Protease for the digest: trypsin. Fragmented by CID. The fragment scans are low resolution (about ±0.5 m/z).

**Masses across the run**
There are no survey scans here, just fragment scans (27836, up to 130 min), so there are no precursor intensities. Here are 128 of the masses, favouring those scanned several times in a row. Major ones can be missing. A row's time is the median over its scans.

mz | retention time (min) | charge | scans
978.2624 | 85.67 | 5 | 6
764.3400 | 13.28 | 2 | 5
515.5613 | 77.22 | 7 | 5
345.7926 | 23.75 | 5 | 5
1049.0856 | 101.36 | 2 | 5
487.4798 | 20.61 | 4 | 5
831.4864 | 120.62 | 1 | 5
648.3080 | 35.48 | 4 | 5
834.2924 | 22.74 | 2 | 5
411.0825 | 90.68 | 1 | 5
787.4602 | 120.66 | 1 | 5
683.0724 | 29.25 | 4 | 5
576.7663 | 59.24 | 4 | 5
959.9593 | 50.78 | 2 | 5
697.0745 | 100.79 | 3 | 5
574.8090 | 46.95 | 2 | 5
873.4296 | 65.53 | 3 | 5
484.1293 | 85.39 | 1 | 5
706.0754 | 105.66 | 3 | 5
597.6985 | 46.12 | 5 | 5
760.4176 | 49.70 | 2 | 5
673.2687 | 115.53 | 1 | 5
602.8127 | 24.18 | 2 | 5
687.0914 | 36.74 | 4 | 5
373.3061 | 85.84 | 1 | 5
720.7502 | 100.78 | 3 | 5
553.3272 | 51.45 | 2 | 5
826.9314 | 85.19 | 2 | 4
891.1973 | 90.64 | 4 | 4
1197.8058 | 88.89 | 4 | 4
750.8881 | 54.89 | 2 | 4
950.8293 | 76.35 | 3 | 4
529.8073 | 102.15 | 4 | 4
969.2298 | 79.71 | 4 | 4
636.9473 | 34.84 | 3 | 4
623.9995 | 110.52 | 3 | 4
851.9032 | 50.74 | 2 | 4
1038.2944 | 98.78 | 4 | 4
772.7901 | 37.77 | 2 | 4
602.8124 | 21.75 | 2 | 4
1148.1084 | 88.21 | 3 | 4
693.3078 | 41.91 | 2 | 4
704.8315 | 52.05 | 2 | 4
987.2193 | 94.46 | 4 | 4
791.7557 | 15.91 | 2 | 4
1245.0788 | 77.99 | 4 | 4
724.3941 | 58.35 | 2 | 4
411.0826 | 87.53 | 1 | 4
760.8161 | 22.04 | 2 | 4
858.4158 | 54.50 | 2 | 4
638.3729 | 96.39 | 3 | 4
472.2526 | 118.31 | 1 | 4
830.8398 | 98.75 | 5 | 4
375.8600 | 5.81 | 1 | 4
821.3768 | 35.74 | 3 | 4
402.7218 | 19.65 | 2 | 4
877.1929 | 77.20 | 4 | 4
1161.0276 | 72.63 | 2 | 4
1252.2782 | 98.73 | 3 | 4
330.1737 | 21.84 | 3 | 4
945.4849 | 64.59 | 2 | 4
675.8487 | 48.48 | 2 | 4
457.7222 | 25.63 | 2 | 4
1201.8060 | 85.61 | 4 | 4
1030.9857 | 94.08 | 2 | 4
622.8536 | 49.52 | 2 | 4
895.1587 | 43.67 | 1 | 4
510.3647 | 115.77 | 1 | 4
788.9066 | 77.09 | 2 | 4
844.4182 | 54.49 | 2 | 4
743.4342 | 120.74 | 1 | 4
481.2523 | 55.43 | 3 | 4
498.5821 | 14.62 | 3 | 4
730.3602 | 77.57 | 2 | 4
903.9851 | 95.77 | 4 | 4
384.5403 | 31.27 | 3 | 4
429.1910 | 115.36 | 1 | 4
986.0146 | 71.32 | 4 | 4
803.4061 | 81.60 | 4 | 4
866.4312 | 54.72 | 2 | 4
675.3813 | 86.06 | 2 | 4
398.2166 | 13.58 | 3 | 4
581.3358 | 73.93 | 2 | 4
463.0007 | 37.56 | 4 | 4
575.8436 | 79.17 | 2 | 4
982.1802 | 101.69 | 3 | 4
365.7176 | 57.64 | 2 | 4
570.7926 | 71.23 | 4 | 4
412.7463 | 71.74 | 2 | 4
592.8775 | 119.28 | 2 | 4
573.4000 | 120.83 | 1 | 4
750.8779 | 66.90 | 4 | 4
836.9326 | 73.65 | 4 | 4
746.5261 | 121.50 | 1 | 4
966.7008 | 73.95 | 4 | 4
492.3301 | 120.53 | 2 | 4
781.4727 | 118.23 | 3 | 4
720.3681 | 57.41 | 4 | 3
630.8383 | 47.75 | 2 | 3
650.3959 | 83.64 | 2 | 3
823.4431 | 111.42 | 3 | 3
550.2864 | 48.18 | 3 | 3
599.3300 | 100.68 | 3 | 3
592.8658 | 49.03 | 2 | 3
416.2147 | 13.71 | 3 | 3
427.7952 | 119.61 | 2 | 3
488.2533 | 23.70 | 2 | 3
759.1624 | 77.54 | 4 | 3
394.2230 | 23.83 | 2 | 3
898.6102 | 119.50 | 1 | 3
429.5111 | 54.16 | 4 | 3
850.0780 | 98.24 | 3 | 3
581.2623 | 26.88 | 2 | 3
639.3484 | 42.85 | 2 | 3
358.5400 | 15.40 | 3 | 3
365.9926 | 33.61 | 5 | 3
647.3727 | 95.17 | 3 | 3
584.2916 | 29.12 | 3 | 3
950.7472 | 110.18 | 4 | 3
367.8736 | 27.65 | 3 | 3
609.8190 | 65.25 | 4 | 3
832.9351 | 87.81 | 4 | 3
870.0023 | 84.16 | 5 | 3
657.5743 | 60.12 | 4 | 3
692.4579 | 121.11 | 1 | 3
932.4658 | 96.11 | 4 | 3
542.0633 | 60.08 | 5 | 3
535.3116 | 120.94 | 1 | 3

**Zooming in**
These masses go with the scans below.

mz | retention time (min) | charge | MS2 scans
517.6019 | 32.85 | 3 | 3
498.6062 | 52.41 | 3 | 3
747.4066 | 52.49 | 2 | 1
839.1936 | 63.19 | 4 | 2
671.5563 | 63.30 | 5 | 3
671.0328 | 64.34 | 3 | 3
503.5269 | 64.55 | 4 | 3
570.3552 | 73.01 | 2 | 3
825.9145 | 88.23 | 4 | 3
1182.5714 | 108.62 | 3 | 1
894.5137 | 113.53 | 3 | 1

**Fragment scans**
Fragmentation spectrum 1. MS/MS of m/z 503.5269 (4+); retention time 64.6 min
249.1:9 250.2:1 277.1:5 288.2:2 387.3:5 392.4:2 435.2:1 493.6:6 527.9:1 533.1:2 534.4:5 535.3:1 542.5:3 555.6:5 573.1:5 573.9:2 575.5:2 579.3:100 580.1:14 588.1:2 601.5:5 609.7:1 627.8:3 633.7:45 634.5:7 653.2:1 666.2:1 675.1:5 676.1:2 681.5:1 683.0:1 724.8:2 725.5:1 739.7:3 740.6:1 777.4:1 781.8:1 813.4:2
Explained peaks:
288.2	y2
387.3	y3
534.4	y4
579.3	y14³⁺
633.7	y15³⁺
277.1	b2
249.1	a2
535.3	y4 iso1
Leading candidate: LYATMEKHKEVFFVIR, probability 0.99

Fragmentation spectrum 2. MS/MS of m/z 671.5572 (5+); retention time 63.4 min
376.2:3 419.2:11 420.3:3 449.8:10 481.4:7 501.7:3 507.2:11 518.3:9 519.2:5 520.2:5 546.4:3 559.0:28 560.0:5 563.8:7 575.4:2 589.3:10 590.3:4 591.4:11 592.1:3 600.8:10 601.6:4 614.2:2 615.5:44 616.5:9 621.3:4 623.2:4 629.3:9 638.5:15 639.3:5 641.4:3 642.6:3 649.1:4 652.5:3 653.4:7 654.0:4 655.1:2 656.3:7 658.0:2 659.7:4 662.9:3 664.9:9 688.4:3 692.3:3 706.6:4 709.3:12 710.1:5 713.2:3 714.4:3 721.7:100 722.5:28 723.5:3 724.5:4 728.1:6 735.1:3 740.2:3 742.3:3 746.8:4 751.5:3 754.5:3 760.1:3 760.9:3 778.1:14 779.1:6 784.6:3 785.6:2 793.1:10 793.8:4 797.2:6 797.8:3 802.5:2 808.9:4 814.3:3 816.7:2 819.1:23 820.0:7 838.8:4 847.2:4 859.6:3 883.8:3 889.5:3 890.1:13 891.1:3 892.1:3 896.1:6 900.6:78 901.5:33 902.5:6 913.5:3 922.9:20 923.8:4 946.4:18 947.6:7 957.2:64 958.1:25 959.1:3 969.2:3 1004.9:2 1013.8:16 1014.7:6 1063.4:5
Explained peaks:
419.2	y4
518.3	y5
589.3	y6
688.4	y7
559.0	y11²⁺
615.5	y12²⁺
721.7	y14²⁺
778.1	y15²⁺
507.2	b9²⁺
819.1	b15²⁺
900.6	b16²⁺
600.8	b16³⁺
957.2	b17²⁺
638.5	b17³⁺
1013.8	b18²⁺
709.3	b19³⁺
922.9	b25³⁺
946.4	b26³⁺
420.3	y4 iso1
590.3	y6 iso1
Leading candidate: GKHKAEYTPHVDTGDYIIVLNADKVAVTGNK, probability 0.99

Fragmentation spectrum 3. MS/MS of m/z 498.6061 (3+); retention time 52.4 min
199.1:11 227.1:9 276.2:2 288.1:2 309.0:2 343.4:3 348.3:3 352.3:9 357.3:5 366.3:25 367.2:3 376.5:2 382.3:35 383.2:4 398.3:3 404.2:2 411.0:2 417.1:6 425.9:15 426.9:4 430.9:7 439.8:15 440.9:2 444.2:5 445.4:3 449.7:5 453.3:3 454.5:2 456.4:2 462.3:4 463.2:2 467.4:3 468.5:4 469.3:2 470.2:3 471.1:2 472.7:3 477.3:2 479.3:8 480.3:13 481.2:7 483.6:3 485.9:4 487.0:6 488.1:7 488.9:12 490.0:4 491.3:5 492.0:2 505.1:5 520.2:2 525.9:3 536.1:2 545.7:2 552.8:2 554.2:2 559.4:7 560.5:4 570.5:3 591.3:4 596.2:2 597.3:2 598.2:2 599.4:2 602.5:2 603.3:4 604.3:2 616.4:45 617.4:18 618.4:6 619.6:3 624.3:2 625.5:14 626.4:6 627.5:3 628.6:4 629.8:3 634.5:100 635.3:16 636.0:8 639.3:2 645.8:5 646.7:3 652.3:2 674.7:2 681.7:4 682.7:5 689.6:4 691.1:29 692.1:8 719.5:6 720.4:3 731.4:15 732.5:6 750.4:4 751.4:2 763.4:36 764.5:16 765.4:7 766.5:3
Explained peaks:
559.4	y5
616.4	y6
763.4	y7
382.3	y7²⁺
634.5	y11²⁺
691.1	y12²⁺
227.1	b2
731.4	b6
366.3	b6²⁺
439.8	b7²⁺
625.5	y11-H2O²⁺
199.1	a2
617.4	y6 iso1
732.5	b6 iso1
764.5	y7 iso1
Leading candidate: LLKC[+57.0215]SEFGDAIIK, probability 0.99

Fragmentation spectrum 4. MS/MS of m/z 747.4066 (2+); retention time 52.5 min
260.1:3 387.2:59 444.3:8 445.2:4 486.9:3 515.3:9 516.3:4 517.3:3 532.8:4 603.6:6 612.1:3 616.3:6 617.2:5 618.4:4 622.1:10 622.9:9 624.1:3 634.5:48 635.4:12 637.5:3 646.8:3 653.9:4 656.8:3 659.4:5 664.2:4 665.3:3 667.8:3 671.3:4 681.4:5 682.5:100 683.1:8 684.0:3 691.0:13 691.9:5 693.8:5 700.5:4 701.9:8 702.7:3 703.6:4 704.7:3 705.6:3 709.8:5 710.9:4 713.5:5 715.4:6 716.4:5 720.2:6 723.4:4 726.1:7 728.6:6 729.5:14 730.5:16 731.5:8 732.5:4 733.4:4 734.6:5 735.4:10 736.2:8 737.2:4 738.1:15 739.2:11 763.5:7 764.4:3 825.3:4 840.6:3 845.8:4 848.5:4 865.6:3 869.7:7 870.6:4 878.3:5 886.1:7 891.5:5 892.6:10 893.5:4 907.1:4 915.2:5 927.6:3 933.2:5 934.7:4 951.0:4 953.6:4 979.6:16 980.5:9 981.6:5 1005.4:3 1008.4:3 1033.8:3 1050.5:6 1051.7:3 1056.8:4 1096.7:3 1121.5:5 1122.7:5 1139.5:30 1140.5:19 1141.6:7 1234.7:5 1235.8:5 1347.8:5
Same neutral mass as scan 3, in a different charge state and at about the same time. The peaks in common include that scan's y6, y7, y11²⁺ and y12²⁺.
Explained peaks:
444.3	y4
616.3	y6
763.5	y7
892.6	y8
979.6	y9
1139.5	y10
634.5	y11²⁺
691.0	y12²⁺
515.3	b4
1050.5	b9
1234.7	b11
1347.8	b12
516.3	b4 iso1
764.4	y7 iso1
893.5	y8 iso1
980.5	y9 iso1
1140.5	y10 iso1
1235.8	b11 iso1
Leading candidate: LLKC[+57.0215]SEFGDAIIK, probability 0.99

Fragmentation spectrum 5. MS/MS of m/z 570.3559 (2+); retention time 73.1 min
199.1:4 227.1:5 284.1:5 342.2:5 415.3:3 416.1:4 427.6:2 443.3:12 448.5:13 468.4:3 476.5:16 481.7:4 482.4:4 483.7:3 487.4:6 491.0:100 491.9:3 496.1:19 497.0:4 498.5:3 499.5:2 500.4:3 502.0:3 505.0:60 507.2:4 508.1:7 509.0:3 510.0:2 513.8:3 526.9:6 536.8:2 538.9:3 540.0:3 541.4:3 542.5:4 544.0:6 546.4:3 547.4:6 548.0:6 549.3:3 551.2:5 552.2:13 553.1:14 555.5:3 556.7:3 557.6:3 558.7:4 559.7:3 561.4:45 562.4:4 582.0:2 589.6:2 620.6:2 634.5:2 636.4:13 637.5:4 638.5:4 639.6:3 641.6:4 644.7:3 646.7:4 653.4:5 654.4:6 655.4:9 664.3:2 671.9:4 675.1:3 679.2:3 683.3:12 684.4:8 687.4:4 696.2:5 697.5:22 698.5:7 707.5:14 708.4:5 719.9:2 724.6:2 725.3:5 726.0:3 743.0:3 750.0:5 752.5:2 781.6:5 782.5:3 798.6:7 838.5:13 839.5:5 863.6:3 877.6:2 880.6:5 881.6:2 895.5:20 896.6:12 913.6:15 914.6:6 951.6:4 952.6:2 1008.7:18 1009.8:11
Explained peaks:
487.4	y4
697.5	y6
798.6	y7
913.6	y8
443.3	b4
653.4	b6
895.5	b8
1008.7	b9
877.6	b8-H2O
415.3	a4
448.5	b8²⁺ or y8-H2O²⁺
505.0	b9²⁺ or y9-H2O²⁺
561.4	precursor-H2O²⁺
698.5	y6 iso1
914.6	y8 iso1
1009.8	b9 iso1
Leading candidate: LLDTPIKNLL, probability 0.99

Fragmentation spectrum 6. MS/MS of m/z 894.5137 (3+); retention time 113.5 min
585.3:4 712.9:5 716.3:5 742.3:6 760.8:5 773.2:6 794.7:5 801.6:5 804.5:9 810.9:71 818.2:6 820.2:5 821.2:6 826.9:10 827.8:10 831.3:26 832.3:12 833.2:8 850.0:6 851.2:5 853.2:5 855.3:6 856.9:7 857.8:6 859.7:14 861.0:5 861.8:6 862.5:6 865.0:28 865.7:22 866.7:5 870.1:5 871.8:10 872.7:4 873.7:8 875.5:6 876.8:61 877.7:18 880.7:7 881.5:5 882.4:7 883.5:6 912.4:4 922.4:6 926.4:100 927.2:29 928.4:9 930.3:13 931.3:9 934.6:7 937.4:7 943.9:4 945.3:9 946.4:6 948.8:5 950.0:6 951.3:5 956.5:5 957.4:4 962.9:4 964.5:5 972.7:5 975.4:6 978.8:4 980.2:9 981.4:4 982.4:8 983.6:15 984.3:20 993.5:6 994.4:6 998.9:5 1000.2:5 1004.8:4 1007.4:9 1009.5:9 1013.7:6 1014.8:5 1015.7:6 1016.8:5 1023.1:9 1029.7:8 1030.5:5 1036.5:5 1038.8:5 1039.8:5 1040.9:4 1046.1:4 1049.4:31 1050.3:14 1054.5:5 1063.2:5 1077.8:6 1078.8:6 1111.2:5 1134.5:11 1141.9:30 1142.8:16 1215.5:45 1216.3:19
Explained peaks:
585.3	y5
716.3	y6
831.3	y7
930.3	y8
826.9	b15²⁺
876.8	b16²⁺
926.4	b17²⁺
983.6	b18²⁺
1049.4	b19²⁺
1141.9	b21²⁺
1215.5	b22²⁺
810.9	b22³⁺
865.0	b23³⁺
832.3	y7 iso1
931.3	y8 iso1
Leading candidate: IVIRPLPGLPVIRDLVVDMGQFYA, probability 0.90

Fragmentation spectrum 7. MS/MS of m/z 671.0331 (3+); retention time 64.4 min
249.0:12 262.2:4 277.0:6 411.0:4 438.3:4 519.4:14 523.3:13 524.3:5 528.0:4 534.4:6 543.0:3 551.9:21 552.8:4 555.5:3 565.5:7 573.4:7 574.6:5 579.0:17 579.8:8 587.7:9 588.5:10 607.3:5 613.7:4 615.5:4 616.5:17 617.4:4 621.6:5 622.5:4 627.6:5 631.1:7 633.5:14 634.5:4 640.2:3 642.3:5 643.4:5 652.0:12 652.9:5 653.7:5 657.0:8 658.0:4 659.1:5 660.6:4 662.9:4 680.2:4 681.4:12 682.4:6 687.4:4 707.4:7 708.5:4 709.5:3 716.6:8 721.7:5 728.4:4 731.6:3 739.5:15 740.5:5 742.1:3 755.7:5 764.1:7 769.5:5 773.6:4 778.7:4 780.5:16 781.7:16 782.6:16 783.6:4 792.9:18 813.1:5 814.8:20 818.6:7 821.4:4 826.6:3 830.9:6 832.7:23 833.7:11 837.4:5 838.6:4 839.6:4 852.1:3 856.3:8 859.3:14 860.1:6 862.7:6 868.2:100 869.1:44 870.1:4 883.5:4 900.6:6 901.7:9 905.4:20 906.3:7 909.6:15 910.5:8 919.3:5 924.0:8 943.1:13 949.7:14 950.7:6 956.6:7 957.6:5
Explained peaks:
534.4	y4
681.4	y5
780.5	y6
909.6	y7
519.4	y8²⁺
587.7	y9²⁺
652.0	y10²⁺
832.7	y13²⁺
868.2	y14²⁺
949.7	y15²⁺
633.5	y15³⁺
837.4	b7
551.9	b9²⁺
616.5	b10²⁺
739.5	b12²⁺
249.0	a2
579.0	y9-H2O²⁺ or y14³⁺
682.4	y5 iso1
910.5	y7 iso1
Leading candidate: LYATMEKHKEVFFVIR, probability 0.99

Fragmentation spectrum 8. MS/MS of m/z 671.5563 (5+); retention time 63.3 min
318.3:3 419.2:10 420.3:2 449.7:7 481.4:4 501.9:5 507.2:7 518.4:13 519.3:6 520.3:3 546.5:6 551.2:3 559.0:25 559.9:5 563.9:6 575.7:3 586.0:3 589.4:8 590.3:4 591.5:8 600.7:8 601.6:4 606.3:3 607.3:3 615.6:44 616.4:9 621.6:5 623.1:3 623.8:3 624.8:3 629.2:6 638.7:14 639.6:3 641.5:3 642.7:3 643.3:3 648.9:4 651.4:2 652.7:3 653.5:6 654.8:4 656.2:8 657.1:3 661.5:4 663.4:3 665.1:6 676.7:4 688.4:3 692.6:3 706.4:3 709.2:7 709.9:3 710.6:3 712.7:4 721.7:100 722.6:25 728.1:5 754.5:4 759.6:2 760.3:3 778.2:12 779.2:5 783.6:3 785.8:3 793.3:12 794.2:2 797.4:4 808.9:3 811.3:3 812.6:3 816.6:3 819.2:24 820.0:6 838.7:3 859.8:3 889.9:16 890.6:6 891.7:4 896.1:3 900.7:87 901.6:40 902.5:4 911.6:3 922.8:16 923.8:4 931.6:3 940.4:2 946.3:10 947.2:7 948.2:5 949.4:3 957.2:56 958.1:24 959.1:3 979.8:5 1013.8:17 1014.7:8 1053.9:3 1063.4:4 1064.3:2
Same precursor as scan 2 and at about the same time. Shared peaks include scan 2's y4, y5, y6, y7, y11²⁺, y12²⁺, y14²⁺ and y15²⁺.
Explained peaks:
318.3	y3
419.2	y4
518.4	y5
589.4	y6
688.4	y7
816.6	y8
931.6	y9
559.0	y11²⁺
615.6	y12²⁺
721.7	y14²⁺
778.2	y15²⁺
651.4	b6
819.2	b15²⁺
900.7	b16²⁺
600.7	b16³⁺
957.2	b17²⁺
638.7	b17³⁺
1013.8	b18²⁺
889.9	b24³⁺
922.8	b25³⁺
420.3	y4 iso1
519.3	y5 iso1
590.3	y6 iso1
Leading candidate: GKHKAEYTPHVDTGDYIIVLNADKVAVTGNK, probability 0.99

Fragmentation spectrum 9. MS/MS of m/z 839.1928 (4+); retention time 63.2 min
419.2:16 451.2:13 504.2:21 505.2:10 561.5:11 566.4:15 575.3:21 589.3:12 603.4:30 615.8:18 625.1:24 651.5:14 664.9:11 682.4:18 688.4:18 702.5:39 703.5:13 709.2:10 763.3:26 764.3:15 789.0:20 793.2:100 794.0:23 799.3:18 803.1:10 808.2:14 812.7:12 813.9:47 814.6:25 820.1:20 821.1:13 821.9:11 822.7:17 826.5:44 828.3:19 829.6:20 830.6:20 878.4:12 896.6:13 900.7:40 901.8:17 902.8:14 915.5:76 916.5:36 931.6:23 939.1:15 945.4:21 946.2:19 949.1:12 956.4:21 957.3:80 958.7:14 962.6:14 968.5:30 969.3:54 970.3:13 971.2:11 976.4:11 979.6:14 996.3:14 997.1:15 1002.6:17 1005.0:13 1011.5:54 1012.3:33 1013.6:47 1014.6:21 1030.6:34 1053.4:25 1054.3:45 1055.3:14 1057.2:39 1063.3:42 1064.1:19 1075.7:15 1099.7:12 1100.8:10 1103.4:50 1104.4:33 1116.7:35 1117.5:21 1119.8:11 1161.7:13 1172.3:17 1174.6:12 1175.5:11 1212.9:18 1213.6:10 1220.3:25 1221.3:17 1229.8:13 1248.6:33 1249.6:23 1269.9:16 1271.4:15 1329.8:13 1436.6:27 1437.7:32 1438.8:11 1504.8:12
The same neutral mass as scan 8, in a different charge state and at about the same time. Shared peaks include that scan's b6, b16²⁺, b17²⁺, b18²⁺, y4, y6, y7 and y9.
Explained peaks:
419.2	y4
589.3	y6
688.4	y7
931.6	y9
1002.6	y10
1116.7	y11
1229.8	y12
996.3	y19²⁺
1053.4	y20²⁺
1103.4	y21²⁺
1220.3	y23²⁺
813.9	y23³⁺
1011.5	y28³⁺
1057.2	y29³⁺
451.2	b4
651.5	b6
915.5	b8
575.3	b10²⁺
1248.6	b11
682.4	b12²⁺
900.7	b16²⁺
957.3	b17²⁺
1013.6	b18²⁺
1063.3	b19²⁺
1119.8	b20²⁺
1269.9	b23²⁺
504.2	b5-H2O
916.5	b8 iso1
1117.5	y11 iso1
1249.6	b11 iso1
Leading candidate: GKHKAEYTPHVDTGDYIIVLNADKVAVTGNK, probability 0.99

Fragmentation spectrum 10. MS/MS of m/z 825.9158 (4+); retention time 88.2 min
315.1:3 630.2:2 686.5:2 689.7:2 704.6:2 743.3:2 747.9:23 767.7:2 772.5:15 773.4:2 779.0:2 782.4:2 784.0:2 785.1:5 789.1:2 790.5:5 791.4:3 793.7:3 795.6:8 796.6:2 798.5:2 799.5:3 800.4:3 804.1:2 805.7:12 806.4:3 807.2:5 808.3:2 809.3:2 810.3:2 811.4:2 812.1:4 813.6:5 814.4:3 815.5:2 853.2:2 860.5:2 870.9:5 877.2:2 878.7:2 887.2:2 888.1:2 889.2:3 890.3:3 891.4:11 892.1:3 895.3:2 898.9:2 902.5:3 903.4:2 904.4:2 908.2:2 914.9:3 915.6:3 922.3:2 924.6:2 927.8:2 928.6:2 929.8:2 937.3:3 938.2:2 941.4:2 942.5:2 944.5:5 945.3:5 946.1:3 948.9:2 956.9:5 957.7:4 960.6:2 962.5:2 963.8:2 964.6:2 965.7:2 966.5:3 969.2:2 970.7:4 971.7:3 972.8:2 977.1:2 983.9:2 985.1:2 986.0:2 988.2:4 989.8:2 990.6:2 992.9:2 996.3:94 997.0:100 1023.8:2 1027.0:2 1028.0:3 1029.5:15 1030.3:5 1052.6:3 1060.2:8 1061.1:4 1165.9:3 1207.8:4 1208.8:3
Explained peaks: none made
Leading candidate: none found

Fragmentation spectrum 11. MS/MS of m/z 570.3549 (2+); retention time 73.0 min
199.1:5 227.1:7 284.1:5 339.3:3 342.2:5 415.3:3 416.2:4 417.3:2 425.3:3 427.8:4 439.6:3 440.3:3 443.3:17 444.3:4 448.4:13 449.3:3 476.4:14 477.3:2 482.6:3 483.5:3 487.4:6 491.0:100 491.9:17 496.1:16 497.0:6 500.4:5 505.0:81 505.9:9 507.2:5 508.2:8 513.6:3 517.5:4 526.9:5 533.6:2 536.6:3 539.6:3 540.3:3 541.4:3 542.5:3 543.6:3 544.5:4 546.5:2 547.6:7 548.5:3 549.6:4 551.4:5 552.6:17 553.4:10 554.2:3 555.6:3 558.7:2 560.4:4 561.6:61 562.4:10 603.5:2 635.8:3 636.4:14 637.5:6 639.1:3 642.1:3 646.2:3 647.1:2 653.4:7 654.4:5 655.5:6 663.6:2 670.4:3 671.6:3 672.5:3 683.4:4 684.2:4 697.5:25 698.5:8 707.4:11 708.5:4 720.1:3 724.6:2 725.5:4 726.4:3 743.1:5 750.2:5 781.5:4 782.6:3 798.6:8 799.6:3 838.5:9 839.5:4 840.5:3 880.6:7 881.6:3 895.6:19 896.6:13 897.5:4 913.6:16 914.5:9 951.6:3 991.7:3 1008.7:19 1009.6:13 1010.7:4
The same precursor as scan 5 and at about the same time. Recurring here: scan 5's b4, b6, b8, b9, y4, y6, y7 and y8.
Explained peaks:
487.4	y4
697.5	y6
798.6	y7
913.6	y8
443.3	b4
540.3	b5
653.4	b6
895.6	b8
1008.7	b9
425.3	b4-H2O
991.7	b9-NH3
199.1	a2
415.3	a4
448.4	b8²⁺ or y8-H2O²⁺
505.0	b9²⁺ or y9-H2O²⁺
561.6	precursor-H2O²⁺
444.3	b4 iso1
698.5	y6 iso1
799.6	y7 iso1
914.5	y8 iso1
Leading candidate: LLDTPIKNLL, probability 0.99

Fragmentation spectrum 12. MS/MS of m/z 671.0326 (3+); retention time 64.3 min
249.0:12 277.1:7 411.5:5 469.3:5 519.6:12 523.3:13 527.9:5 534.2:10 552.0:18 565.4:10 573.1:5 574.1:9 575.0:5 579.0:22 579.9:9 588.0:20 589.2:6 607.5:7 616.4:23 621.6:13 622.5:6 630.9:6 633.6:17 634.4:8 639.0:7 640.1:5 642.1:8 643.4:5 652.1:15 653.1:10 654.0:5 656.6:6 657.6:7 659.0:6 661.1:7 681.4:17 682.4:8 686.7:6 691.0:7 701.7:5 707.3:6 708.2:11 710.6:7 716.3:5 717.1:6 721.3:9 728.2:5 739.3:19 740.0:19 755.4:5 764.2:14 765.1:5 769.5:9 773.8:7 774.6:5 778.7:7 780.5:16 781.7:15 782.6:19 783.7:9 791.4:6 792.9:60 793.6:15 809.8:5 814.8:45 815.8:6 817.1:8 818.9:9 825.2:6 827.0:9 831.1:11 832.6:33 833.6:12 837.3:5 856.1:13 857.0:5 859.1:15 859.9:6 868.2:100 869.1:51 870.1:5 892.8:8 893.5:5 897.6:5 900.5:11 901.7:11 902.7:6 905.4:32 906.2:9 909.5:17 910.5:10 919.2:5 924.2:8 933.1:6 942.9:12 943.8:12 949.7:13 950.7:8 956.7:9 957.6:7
Same precursor as scan 7 and at about the same time. Recurring here: that scan's y6, y7, y8²⁺, y9²⁺, y10²⁺, y13²⁺, y14²⁺ and y15²⁺.
Explained peaks:
534.2	y4
681.4	y5
780.5	y6
909.5	y7
519.6	y8²⁺
588.0	y9²⁺
652.1	y10²⁺
832.6	y13²⁺
868.2	y14²⁺
949.7	y15²⁺
277.1	b2
837.3	b7
552.0	b9²⁺
616.4	b10²⁺
739.3	b12²⁺
682.4	y5 iso1
910.5	y7 iso1
Leading candidate: LYATMEKHKEVFFVIR, probability 0.99

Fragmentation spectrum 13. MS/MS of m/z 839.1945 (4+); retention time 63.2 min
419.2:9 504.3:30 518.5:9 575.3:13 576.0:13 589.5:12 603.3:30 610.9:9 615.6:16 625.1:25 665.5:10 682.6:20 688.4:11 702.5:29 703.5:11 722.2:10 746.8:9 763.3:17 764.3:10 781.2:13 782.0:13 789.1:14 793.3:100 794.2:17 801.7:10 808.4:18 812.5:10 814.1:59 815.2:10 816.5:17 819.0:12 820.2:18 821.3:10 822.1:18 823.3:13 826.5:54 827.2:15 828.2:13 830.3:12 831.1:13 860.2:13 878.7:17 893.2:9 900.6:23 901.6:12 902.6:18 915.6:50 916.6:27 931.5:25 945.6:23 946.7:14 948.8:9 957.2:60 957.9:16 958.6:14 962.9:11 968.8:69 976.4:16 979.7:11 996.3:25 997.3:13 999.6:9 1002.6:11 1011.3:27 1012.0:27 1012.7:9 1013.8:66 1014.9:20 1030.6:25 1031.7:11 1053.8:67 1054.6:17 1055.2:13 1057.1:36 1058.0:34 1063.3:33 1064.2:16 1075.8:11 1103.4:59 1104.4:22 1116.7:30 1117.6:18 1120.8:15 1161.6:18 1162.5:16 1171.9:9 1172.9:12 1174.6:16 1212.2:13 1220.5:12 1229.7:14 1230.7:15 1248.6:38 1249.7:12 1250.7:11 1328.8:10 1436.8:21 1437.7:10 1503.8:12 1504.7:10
Same neutral mass as scan 2, at another charge and at about the same time. The peaks in common include that scan's b15²⁺, b16²⁺, b17²⁺, b18²⁺, y4, y5 and y7.
Explained peaks:
419.2	y4
518.5	y5
688.4	y7
816.5	y8
931.5	y9
1002.6	y10
1116.7	y11
1229.7	y12
1328.8	y13
945.6	y18²⁺
996.3	y19²⁺
1053.8	y20²⁺
1103.4	y21²⁺
1171.9	y22²⁺
968.8	y27³⁺
1057.1	y29³⁺
915.6	b8
575.3	b10²⁺
1248.6	b11
682.6	b12²⁺
819.0	b15²⁺
900.6	b16²⁺
957.2	b17²⁺
1013.8	b18²⁺
1063.3	b19²⁺
1212.2	b22²⁺
504.3	b5-H2O
814.1	y23³⁺ or b7
916.6	b8 iso1
1117.6	y11 iso1
1249.7	b11 iso1
Leading candidate: GKHKAEYTPHVDTGDYIIVLNADKVAVTGNK, probability 0.99

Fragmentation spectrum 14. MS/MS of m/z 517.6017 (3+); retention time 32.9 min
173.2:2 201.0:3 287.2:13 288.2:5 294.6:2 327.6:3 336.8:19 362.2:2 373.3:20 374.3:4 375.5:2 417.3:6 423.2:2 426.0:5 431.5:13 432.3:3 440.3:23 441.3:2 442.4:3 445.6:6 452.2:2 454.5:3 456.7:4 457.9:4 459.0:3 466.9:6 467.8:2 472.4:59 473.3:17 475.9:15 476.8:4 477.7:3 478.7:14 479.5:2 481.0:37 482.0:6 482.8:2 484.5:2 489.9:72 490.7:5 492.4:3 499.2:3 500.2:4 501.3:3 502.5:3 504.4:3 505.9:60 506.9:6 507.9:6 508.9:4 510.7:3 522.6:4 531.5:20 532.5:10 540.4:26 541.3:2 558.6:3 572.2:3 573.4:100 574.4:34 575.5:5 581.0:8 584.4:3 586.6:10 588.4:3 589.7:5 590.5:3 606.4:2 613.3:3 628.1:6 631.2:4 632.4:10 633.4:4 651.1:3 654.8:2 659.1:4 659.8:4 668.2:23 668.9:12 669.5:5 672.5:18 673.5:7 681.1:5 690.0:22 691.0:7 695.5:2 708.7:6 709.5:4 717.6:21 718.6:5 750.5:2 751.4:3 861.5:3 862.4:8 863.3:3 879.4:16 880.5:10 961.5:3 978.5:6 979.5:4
Explained peaks:
373.3	y3
472.4	y4
573.4	y5
287.2	y5²⁺
672.5	y6
336.8	y6²⁺
586.6	y11²⁺
606.4	b5
879.4	b8
440.3	b8²⁺
978.5	b9
489.9	b9²⁺
540.4	b10²⁺
668.2	b12²⁺
717.6	b13²⁺
478.7	b13³⁺
362.2	b3-H2O
481.0	b9-H2O²⁺
581.0	b11-H2O²⁺
374.3	y3 iso1
574.4	y5 iso1
673.5	y6 iso1
880.5	b8 iso1
979.5	b9 iso1
Leading candidate: QNHPESGEVTVRVV, probability 0.99

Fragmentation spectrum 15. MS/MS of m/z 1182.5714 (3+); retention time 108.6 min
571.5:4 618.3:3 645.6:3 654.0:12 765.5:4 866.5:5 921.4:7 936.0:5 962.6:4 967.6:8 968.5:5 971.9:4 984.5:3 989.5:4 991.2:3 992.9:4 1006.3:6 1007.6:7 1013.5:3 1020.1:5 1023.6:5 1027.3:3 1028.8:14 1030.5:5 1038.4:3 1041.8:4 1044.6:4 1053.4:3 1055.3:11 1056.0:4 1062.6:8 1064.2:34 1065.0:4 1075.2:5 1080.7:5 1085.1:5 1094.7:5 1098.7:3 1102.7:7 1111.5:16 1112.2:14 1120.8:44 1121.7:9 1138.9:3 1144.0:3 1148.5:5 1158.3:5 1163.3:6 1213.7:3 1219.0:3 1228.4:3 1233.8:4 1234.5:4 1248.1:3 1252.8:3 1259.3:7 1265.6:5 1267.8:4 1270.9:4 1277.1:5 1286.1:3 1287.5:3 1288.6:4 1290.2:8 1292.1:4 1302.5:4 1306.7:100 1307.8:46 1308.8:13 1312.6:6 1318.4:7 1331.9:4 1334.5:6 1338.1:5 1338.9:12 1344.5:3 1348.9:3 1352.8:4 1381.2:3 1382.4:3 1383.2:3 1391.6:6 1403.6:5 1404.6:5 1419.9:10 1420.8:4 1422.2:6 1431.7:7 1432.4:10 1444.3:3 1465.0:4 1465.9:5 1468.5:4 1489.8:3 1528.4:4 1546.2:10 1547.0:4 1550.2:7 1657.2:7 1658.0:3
Explained peaks:
618.3	y6
765.5	y7
866.5	y8
967.6	y9
1080.7	y10
1306.7	y12
654.0	y12²⁺
1419.9	y13
1546.2	y29²⁺
1030.5	b11
1028.8	b20²⁺
1064.2	b21²⁺
1120.8	b22²⁺
1290.2	b25²⁺
1055.3	b21-H2O²⁺
1111.5	b22-H2O²⁺
968.5	y9 iso1
1307.8	y12 iso1
1420.8	y13 iso1
Leading candidate: ATAVLDIGCGEGYYTHAFADALPEITTFGLDVSK, probability 0.90

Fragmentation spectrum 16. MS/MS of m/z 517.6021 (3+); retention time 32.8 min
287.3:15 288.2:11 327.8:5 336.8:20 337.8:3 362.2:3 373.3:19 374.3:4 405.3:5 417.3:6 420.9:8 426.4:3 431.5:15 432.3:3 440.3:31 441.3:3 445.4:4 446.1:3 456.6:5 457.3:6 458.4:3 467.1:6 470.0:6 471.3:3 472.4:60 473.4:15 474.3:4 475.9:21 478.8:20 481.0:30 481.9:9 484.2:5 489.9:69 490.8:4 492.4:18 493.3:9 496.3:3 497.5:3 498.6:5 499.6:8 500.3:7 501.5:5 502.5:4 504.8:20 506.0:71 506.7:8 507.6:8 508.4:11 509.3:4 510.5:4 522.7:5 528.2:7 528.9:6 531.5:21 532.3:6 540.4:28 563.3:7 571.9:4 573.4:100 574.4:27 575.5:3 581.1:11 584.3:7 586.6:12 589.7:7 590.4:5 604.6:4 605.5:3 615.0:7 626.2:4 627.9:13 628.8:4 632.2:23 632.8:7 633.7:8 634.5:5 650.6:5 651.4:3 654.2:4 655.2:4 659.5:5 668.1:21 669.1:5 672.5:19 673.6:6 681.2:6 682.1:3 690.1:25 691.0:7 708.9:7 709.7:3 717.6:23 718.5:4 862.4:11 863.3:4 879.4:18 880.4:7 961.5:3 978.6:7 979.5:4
Same precursor as scan 14 and at about the same time. The peaks in common include that scan's b13²⁺, y3, y4, y5, y5²⁺, y6, y6²⁺ and y11²⁺.
Explained peaks:
373.3	y3
472.4	y4
573.4	y5
287.3	y5²⁺
672.5	y6
336.8	y6²⁺
586.6	y11²⁺
879.4	b8
440.3	b8²⁺
978.6	b9
489.9	b9²⁺
540.4	b10²⁺
668.1	b12²⁺
717.6	b13²⁺
420.9	y8-H2O²⁺
362.2	b3-H2O
862.4	b8-NH3
531.5	b10-H2O²⁺
374.3	y3 iso1
574.4	y5 iso1
673.6	y6 iso1
863.3	b8-NH3 iso1
880.4	b8 iso1
979.5	b9 iso1
Leading candidate: QNHPESGEVTVRVV, probability 0.99

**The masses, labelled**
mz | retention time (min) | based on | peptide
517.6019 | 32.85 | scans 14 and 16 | QNHPESGEVTVRVV
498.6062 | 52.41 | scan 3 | LLKC[+57.0215]SEFGDAIIK
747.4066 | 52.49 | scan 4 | LLKC[+57.0215]SEFGDAIIK
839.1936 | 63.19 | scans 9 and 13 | GKHKAEYTPHVDTGDYIIVLNADKVAVTGNK
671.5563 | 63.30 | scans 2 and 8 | GKHKAEYTPHVDTGDYIIVLNADKVAVTGNK
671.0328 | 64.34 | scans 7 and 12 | LYATMEKHKEVFFVIR
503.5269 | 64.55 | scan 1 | LYATMEKHKEVFFVIR
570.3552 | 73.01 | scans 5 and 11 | LLDTPIKNLL
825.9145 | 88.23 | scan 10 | unlabelled
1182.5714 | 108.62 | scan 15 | ATAVLDIGCGEGYYTHAFADALPEITTFGLDVSK
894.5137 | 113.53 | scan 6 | IVIRPLPGLPVIRDLVVDMGQFYA